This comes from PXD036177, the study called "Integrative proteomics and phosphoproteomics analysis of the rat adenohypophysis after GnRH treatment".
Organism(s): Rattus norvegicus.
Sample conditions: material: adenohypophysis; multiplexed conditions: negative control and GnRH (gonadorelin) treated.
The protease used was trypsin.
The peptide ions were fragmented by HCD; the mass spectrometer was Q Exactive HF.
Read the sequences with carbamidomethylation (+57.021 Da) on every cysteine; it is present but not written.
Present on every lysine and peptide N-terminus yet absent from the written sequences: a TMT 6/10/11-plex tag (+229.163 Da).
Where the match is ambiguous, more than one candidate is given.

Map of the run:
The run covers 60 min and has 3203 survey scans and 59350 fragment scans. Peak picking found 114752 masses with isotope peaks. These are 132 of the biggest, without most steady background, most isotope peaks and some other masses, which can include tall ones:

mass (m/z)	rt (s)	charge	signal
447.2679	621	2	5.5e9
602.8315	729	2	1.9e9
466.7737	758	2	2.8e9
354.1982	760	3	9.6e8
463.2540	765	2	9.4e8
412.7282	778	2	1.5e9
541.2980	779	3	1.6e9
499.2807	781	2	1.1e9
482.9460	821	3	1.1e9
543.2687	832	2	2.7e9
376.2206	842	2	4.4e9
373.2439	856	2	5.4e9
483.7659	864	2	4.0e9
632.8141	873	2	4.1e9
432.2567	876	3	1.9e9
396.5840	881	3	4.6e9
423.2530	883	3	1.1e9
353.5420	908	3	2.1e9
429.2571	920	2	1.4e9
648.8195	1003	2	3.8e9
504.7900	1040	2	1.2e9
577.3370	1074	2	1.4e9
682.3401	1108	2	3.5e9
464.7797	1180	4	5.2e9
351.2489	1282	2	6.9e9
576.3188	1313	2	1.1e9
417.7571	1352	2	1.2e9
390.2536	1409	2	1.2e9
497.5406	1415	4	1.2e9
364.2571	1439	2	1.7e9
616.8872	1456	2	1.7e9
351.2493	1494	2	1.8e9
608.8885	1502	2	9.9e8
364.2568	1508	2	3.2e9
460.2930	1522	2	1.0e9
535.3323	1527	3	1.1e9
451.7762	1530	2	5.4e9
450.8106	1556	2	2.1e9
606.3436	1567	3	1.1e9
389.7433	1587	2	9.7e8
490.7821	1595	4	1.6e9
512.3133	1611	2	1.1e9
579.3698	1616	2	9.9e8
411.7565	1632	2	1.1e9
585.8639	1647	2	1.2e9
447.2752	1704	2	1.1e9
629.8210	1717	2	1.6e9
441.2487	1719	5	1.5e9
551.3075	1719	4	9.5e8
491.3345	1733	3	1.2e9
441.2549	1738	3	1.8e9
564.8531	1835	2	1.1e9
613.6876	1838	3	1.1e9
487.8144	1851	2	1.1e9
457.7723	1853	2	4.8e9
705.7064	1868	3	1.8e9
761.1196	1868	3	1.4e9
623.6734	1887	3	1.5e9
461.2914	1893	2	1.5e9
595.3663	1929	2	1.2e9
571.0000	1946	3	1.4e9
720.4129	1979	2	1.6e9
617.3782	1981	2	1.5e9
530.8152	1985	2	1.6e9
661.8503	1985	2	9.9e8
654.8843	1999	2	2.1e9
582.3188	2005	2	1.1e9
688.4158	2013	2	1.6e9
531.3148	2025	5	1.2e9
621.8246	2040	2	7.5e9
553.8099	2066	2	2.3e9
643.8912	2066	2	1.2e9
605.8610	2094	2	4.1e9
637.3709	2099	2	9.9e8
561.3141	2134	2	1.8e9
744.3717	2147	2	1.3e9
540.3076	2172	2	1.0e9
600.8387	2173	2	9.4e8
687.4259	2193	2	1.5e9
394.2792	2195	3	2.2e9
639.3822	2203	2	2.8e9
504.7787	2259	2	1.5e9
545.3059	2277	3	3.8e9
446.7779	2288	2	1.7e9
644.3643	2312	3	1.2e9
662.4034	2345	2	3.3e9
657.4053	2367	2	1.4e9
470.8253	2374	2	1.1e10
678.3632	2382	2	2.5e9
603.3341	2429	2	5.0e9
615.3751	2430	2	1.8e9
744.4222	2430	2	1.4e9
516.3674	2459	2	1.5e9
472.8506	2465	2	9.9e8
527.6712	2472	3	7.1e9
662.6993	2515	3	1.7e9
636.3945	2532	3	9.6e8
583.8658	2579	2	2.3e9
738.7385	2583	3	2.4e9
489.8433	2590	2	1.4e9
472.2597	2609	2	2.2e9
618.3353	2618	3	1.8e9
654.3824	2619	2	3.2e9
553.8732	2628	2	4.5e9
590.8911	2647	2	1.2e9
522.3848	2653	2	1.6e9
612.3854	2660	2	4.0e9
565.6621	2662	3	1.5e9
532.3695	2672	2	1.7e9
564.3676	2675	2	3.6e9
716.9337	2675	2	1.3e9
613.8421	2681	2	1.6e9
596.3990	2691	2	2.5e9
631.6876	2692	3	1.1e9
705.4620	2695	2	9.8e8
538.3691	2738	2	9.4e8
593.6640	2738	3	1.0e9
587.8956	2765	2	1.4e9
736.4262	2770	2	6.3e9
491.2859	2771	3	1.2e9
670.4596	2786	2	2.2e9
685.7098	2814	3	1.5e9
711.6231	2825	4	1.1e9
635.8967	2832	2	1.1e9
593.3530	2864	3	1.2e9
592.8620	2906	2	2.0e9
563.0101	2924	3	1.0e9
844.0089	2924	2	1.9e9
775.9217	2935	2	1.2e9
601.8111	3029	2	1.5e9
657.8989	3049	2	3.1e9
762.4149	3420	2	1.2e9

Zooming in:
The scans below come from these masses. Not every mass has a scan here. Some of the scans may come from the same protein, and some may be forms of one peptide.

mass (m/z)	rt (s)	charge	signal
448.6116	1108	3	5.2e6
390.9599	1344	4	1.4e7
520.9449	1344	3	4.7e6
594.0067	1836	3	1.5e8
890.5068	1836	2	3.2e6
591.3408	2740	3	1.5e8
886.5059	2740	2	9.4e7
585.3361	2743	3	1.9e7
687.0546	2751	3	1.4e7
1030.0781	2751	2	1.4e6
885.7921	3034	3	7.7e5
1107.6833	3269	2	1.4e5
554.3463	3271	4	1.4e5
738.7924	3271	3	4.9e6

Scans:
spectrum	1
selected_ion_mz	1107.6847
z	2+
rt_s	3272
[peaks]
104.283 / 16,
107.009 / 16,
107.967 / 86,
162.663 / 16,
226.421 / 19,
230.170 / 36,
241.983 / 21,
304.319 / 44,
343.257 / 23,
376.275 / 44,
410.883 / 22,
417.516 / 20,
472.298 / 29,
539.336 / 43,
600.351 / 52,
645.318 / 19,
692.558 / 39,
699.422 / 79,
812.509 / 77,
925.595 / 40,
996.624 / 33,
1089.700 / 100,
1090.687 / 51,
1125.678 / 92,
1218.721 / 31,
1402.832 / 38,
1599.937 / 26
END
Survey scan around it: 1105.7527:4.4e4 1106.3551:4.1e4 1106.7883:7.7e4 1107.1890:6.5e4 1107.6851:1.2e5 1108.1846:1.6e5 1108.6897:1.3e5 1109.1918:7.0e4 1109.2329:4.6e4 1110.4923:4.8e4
Assignment: IEQVILAEPGAVLLYK (confident, 99%)
Protein: Conserved oligomeric Golgi complex subunit 6 (Cog6, Q68FP9)
Peak identities:
tag ion 230.170
b1 343.257
y1 376.275
b2 472.298
y2 539.336
b3 600.351
b4 699.422
b5 812.509
b6 925.595
b7 996.624
y8 1089.700
b8 1125.678
y9 1218.721
y11 1402.832

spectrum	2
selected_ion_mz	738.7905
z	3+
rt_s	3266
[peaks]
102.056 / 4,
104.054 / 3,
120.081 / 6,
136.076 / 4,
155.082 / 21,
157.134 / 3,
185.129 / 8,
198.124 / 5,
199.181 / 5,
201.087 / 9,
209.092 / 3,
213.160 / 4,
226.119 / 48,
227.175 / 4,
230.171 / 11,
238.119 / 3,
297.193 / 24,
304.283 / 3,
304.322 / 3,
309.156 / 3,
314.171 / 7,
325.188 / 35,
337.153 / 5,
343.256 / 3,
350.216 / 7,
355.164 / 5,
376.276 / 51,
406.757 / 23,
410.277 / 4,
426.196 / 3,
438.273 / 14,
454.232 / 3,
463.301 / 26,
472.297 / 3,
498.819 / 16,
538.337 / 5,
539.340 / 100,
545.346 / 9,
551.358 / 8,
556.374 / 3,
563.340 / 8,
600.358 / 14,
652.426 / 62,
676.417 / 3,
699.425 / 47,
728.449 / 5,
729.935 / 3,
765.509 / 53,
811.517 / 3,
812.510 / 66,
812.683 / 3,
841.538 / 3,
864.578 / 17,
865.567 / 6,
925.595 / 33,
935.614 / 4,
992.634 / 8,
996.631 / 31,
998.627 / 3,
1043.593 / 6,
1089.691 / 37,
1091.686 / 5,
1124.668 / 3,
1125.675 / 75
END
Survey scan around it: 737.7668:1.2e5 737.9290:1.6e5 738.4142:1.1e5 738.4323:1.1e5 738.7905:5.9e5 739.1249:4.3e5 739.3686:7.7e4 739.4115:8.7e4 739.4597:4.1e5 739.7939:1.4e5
The same neutral mass as scan 1, at another charge and at about the same time. Recurring here: that scan's b4, b5, b6, b7, b8, y1, y2 and y8.
Assignment: IEQVILAEPGAVLLYK (confident, 99%)
Protein: Conserved oligomeric Golgi complex subunit 6 (Cog6, Q68FP9)
Peak identities:
Imm-E 102.056
Imm-Y 136.076
internal PG 155.082
internal LA-CO 157.134
internal LA 185.129
internal IL-CO 199.181
internal AE 201.087
internal VI 213.160
internal PGA 226.119
internal IL 227.175
tag ion 230.171
internal LAE 314.171
internal PGAV 325.188
b1 343.256
internal AEPG 355.164
y1 376.276
internal PGAVL 438.273
b2 472.297
y2 539.340
y8^2+ 545.346
internal PGAVLL 551.358
b3 600.358
y3 652.426
b4 699.425
y4 765.509
b5 812.510
y5 864.578
b6 925.595
y6 935.614
y7 992.634
b7 996.631
y8 1089.691
b8 1125.675

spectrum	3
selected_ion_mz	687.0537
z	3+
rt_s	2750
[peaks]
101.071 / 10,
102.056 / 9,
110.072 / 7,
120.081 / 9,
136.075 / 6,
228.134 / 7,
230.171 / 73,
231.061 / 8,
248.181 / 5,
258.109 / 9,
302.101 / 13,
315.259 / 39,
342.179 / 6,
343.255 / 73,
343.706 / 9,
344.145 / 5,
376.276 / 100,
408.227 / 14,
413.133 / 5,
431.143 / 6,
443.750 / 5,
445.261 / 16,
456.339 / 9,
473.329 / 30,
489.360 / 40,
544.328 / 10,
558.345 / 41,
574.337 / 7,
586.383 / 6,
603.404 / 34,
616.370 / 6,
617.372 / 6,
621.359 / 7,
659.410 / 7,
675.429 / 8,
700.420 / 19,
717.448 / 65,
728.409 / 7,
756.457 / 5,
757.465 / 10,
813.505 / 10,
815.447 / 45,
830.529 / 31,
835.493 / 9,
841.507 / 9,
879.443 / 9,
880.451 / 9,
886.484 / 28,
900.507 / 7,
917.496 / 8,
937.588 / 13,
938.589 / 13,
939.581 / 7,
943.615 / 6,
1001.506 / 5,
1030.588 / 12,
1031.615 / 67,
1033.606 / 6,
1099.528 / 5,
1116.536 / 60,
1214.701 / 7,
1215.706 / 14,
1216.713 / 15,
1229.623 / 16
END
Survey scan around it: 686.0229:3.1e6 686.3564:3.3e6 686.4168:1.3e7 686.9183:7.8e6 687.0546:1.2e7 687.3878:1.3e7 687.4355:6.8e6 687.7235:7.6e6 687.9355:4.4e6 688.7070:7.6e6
Assignment: NTLQEAN(+0.98)DILNNLK (confident, 99%)
Protein: Laminin subunit gamma-1 (Lamc1, F1MAA7)
Peak identities:
Imm-Q 101.071
Imm-E 102.056
internal LN 228.134
tag ion 230.171
internal N(+0.98)D 231.061
internal QE 258.109
internal AN(+0.98)D 302.101
internal LNN 342.179
internal N(+0.98)DI 344.145
y1 376.276
internal EAN(+0.98)D 431.143
b2 445.261
y2 489.360
b3 558.345
y3 603.404
y4-NH3 700.420
y4 717.448
y5-NH3 813.505
b5 815.447
y5 830.529
b6 886.484
y6 943.615
b7 1001.506
b8 1116.536
b9 1229.623

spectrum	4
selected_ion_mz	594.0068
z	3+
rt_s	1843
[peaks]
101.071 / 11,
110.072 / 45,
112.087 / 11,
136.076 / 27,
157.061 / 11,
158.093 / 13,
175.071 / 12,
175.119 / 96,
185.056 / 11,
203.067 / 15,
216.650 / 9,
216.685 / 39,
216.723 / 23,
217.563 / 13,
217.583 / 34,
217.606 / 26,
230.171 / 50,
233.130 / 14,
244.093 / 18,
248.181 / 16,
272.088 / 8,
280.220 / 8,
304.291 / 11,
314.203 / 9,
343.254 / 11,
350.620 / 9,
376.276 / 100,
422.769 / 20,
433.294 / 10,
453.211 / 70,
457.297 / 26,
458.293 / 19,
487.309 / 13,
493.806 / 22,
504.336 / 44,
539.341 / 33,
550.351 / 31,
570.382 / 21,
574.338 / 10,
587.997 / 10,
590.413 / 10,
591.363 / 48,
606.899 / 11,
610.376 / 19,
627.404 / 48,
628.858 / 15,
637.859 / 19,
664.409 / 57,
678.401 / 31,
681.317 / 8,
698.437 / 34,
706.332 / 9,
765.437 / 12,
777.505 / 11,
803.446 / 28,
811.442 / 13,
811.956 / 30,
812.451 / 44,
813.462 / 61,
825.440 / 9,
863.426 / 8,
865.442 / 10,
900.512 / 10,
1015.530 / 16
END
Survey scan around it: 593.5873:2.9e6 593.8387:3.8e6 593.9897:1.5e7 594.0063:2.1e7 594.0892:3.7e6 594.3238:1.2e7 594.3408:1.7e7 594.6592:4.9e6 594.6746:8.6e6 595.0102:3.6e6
Assignment: KQEAAILDYDR (confident, 99%)
Protein: Laminin subunit gamma-1 (Lamc1, F1MAA7)
Peak identities:
Imm-Q 101.071
Imm-R-NH3 112.087
Imm-Y 136.076
y1-NH3 158.093
y1 175.119
tag ion 230.171
b3^2+ 422.769
y3 453.211
b4^2+ 458.293
b5^2+ 493.806
b6^2+ 550.351
p-H2O^3+ 587.997
b7^2+ 606.899
b8^2+ 664.409
y5 681.317
b10^2+ 803.446
y7 865.442

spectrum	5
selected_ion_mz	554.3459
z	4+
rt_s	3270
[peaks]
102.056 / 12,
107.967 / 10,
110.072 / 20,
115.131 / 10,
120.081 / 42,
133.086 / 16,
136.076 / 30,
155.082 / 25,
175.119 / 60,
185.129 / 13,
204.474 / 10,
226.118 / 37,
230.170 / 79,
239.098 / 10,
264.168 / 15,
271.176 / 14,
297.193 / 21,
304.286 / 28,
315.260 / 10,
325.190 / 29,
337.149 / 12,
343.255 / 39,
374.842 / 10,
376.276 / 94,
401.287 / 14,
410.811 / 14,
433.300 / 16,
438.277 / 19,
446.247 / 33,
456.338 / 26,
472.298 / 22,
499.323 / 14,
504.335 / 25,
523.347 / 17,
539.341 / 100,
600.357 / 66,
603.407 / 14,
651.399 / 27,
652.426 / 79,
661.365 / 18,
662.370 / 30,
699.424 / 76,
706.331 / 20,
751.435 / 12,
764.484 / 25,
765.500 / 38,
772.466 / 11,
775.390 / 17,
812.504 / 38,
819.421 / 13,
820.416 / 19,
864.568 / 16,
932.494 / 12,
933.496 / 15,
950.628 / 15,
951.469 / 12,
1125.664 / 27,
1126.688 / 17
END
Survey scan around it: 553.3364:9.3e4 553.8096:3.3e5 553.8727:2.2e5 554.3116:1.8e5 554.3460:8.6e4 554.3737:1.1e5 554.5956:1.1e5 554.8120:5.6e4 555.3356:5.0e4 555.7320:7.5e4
The same neutral mass as scan 1, at another charge and at about the same time. The peaks in common include scan 1's b1, b2, b3, b4, b5, b8, y1 and y2.
Assignment: IEQVILAEPGAVLLYK (confident, 99%)
Protein: Conserved oligomeric Golgi complex subunit 6 (Cog6, Q68FP9)
Peak identities:
Imm-E 102.056
Imm-Y 136.076
internal PG 155.082
internal LA 185.129
internal PGA 226.118
tag ion 230.170
a1 315.260
internal PGAV 325.190
b1 343.255
y1 376.276
b2 472.298
y2 539.341
b3 600.357
y3 652.426
b4 699.424
y4 765.500
b5 812.504
y5 864.568
b8 1125.664

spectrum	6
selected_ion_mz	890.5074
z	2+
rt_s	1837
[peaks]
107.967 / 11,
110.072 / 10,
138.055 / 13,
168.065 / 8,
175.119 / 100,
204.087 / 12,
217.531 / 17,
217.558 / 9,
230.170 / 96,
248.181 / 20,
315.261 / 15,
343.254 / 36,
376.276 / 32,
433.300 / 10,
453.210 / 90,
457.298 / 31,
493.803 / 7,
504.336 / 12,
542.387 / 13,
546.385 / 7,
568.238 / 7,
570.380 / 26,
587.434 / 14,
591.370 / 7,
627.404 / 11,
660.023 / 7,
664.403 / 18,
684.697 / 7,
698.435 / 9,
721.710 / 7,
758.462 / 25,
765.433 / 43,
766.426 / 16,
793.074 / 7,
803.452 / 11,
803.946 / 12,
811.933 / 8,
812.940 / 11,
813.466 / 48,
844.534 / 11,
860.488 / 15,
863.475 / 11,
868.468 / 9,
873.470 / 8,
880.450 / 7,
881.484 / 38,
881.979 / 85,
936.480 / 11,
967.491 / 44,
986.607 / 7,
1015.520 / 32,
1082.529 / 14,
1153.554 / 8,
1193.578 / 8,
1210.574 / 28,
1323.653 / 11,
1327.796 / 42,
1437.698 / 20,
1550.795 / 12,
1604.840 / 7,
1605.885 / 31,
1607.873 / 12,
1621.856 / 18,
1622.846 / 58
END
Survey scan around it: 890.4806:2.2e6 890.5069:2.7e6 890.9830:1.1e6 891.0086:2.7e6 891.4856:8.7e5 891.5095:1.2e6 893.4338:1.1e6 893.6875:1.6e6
Same neutral mass as scan 4, in a different charge state and at about the same time. Recurring here: scan 4's b5^2+, b8^2+, b10^2+, y1 and y3.
Assignment: KQEAAILDYDR (confident, 99%)
Protein: Laminin subunit gamma-1 (Lamc1, F1MAA7)
Peak identities:
y1 175.119
tag ion 230.170
y3 453.210
b5^2+ 493.803
y4 568.238
b1 587.434
b8^2+ 664.403
b10^2+ 803.452
b3 844.534
p-H2O^2+ 881.484
p-NH3^2+ 881.979
y8 936.480
b5 986.607
y10 1193.578
b8 1327.796
b10 1605.885
Probably mixed in: LNLGADSDSSSQK/2 at m/z 890.48, with y1 376.276, b2 457.298, y2 504.336, b3 570.380, y3 591.370, b4 627.404, y5 765.433, b6 813.466, y7 967.491, b8 1015.520, y9 1153.554, y10 1210.574, y11 1323.653, y12 1437.698

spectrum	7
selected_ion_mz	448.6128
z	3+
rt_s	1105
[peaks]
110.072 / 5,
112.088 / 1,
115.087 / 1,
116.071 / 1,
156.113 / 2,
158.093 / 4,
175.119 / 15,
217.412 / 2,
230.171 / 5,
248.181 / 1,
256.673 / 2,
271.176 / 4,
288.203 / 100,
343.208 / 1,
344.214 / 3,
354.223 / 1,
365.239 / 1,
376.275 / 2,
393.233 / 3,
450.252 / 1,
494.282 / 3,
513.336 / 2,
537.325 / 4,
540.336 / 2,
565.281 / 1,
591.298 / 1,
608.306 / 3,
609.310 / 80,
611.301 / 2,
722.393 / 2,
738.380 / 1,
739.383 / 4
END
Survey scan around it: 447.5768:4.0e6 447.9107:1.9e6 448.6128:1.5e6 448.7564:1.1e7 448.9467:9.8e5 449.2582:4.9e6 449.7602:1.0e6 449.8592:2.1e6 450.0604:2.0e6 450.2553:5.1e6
Assignment: NPVPPPHK (probable, 90%)
Protein: DNA-directed RNA polymerase II subunit GRINL1A (Polr2m, Q91XQ4)
Peak identities:
Imm-H 110.072
tag ion 230.171
b1 344.214
y4^2+ 354.223
y1 376.275
y2 513.336
b3 540.336

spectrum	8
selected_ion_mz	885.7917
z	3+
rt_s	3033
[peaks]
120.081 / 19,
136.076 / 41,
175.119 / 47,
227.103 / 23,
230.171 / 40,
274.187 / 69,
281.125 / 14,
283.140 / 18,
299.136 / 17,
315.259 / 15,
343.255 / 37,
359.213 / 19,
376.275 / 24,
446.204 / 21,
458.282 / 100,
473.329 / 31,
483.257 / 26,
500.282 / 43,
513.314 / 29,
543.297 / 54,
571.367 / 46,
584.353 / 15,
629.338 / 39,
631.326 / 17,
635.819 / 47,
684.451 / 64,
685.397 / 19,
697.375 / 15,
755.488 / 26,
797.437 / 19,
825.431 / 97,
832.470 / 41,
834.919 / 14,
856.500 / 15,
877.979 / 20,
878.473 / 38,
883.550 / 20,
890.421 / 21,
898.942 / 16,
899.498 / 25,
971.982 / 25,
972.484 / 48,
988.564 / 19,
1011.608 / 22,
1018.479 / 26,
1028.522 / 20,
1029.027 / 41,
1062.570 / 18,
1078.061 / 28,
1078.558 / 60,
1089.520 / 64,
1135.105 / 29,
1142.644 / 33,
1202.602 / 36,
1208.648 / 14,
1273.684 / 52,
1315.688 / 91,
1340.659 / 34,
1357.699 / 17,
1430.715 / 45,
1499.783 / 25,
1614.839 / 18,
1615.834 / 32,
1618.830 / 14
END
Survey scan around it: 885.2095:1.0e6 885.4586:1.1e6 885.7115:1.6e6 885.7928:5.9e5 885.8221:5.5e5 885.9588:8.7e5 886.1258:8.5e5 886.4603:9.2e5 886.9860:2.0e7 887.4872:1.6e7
Assignment: VLLN(+0.98)DGGYYDPETGVFTAPLAGR (likely, 80%); or another sequence or form (unlikely, 20%)
Protein: Elastin microfibril interfacer 1 (Emilin1, A0A8I6AGS7), if the peptide is right
Peak identities:
Imm-F 120.081
Imm-Y 136.076
y1 175.119
tag ion 230.171
y5 513.314
y6 584.353
y7 685.397
y8 832.470
b7 899.498
y10 988.564
b8 1062.570
y13 1315.688
b10 1340.659
y14 1430.715

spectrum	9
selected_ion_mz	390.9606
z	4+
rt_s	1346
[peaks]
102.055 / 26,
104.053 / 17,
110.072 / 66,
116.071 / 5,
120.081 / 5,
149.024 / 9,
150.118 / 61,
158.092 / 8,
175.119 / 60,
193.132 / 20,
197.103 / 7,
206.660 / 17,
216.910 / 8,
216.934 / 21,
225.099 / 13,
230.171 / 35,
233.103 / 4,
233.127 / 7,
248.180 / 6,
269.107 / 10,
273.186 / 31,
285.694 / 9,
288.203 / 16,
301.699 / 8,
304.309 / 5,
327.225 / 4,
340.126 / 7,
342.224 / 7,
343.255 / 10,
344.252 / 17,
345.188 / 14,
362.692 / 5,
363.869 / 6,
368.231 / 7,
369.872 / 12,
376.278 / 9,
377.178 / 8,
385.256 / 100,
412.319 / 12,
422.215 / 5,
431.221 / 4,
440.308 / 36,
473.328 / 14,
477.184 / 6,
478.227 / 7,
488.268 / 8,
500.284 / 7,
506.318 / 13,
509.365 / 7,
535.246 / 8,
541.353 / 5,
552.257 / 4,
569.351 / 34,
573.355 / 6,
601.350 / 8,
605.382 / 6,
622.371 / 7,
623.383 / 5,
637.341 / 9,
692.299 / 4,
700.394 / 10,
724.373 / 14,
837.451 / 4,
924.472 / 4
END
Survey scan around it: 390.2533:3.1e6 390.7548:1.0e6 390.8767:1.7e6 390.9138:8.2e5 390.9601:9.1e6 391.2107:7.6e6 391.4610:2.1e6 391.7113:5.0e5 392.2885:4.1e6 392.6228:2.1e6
Assignment: PIEMHSHDPLR (confident, 99%)
Protein: Conserved oligomeric Golgi complex subunit 6 (Cog6, Q68FP9)
Peak identities:
Imm-E 102.055
Imm-M 104.053
Imm-H 110.072
y1-NH3 158.092
y1 175.119
y3^2+ 193.132
internal HS-CO 197.103
internal HS 225.099
tag ion 230.171
internal MH 269.107
y2 288.203
b1 327.225
internal SHD 340.126
y6^2+ 362.692
y3-NH3 368.231
y3 385.256
y7-H2O^2+ 422.215
y7^2+ 431.221
b2 440.308
internal HSHD 477.184
y4 500.284
a3 541.353
y9-H2O^2+ 552.257
b3 569.351
y5 637.341
b4 700.394
y6 724.373
b5 837.451

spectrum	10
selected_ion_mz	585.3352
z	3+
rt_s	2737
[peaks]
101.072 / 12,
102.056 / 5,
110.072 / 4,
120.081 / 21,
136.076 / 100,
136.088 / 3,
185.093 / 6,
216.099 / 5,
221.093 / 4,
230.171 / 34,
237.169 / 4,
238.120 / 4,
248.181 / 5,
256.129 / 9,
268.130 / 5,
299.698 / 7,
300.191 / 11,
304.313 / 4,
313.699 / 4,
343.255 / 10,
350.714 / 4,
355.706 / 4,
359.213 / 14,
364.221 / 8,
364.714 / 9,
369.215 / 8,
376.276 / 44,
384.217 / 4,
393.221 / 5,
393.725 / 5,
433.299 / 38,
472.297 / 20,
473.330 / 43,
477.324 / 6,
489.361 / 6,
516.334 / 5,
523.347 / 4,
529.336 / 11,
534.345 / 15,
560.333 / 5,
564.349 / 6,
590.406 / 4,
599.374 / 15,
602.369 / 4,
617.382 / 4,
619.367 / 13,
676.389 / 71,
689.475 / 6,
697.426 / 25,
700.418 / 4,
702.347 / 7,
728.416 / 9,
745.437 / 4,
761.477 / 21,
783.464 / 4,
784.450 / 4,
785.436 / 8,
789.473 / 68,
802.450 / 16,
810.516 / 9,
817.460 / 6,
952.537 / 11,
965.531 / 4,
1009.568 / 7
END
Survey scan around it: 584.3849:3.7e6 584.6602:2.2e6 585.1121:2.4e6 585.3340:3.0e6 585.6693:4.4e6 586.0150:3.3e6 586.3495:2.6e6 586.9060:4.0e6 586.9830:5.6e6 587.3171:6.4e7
Assignment: EIFGLYGQT(-18.01)TGK (probable, 85%); or another sequence or form (unlikely, 15%)
Protein: small monomeric GTPase (Sar1a, A0A8I5ZTV6)
Peak identities:
Imm-Q 101.072
Imm-E 102.056
Imm-F 120.081
Imm-Y 136.076
internal T(-18.01)T 185.093
internal YG 221.093
tag ion 230.171
y4-H2O^2+ 300.191
b1 359.213
y5-H2O^2+ 364.221
y5-NH3^2+ 364.714
y1 376.276
y6-NH3^2+ 393.221
y2 433.299
b2 472.297
y3-H2O 516.334
y3 534.345
y4-H2O 599.374
y4 617.382
b3 619.367
b4 676.389
y5-NH3 728.416
y5 745.437
a5 761.477
y6-H2O 784.450
y6-NH3 785.436
b5 789.473
b6 952.537
y7 965.531
b7 1009.568

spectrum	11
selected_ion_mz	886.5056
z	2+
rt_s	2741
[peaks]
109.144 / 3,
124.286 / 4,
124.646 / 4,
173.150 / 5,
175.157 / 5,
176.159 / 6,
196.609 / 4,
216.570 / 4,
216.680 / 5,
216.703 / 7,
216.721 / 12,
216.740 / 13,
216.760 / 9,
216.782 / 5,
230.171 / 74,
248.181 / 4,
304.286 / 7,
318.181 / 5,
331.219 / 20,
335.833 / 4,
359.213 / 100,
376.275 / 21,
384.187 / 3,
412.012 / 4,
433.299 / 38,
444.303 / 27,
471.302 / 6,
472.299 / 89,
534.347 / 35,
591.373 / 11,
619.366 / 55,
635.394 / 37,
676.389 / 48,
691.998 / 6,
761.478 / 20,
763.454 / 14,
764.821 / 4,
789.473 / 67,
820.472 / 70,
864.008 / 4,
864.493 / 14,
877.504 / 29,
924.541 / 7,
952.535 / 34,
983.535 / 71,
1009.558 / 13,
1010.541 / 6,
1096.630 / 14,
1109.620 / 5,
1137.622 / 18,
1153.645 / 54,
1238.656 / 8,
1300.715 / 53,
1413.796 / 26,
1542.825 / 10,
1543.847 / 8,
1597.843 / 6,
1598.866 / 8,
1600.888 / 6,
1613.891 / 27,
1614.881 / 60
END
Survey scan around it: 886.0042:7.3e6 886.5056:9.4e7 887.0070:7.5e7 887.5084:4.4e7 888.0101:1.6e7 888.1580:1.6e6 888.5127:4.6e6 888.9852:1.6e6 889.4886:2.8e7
Against scan 10, this peptide measures about 18.01 Da heavier. The peaks in common include that scan's b3, b4, b5, b6, b7, y1, y2 and y3. Shifted by that mass: that scan's y4 to 635.394, y5 to 763.454, y7 to 983.535.
Assignment: EIFGLYGQTTGK (confident, 99%)
Protein: small monomeric GTPase (Sar1a, A0A8I5ZTV6)
Peak identities:
tag ion 230.171
internal IFG 318.181
a1 331.219
b1 359.213
y1 376.275
y2 433.299
a2 444.303
b2 472.299
y3 534.347
a3 591.373
b3 619.366
y4 635.394
b4 676.389
a5 761.478
y5 763.454
b5 789.473
y6 820.472
p-H2O^2+ 877.504
a6 924.541
b6 952.535
y7 983.535
b7 1009.558
y8 1096.630
a8 1109.620
b8 1137.622
y9 1153.645
b9 1238.656
y10 1300.715
y11 1413.796

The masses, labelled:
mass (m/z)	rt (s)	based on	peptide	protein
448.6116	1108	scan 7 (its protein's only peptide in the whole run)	NPVPPPHK	Polr2m (rests on one peptide)
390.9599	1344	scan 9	PIEMHSHDPLR	Cog6
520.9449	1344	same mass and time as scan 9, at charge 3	PIEMHSHDPLR	Cog6
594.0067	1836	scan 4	KQEAAILDYDR	Lamc1
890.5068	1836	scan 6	KQEAAILDYDR	Lamc1
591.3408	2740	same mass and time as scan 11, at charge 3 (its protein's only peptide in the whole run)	EIFGLYGQTTGK	Sar1a (rests on one peptide)
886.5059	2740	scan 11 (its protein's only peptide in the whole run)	EIFGLYGQTTGK	Sar1a (rests on one peptide)
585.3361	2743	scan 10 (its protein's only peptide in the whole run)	EIFGLYGQT(-18.01)TGK	Sar1a (rests on one peptide)
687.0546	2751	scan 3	NTLQEAN(+0.98)DILNNLK	Lamc1
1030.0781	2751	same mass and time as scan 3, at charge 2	NTLQEAN(+0.98)DILNNLK	Lamc1
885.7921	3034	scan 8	VLLN(+0.98)DGGYYDPETGVFTAPLAGR (uncertain)	Emilin1, if the peptide is right
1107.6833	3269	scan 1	IEQVILAEPGAVLLYK	Cog6
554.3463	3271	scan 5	IEQVILAEPGAVLLYK	Cog6
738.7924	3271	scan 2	IEQVILAEPGAVLLYK	Cog6

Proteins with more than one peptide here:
- Scans 1, 2, 5 and 9: 2 peptides of Conserved oligomeric Golgi complex subunit 6 (Cog6, Q68FP9). These scans cover residues 296-306 and 361-376 of its 657 residues.
- Scans 3, 4 and 6: 2 peptides of Laminin subunit gamma-1 (Lamc1, F1MAA7). These scans cover residues 1356-1369 and 1565-1575 of its 1607 residues.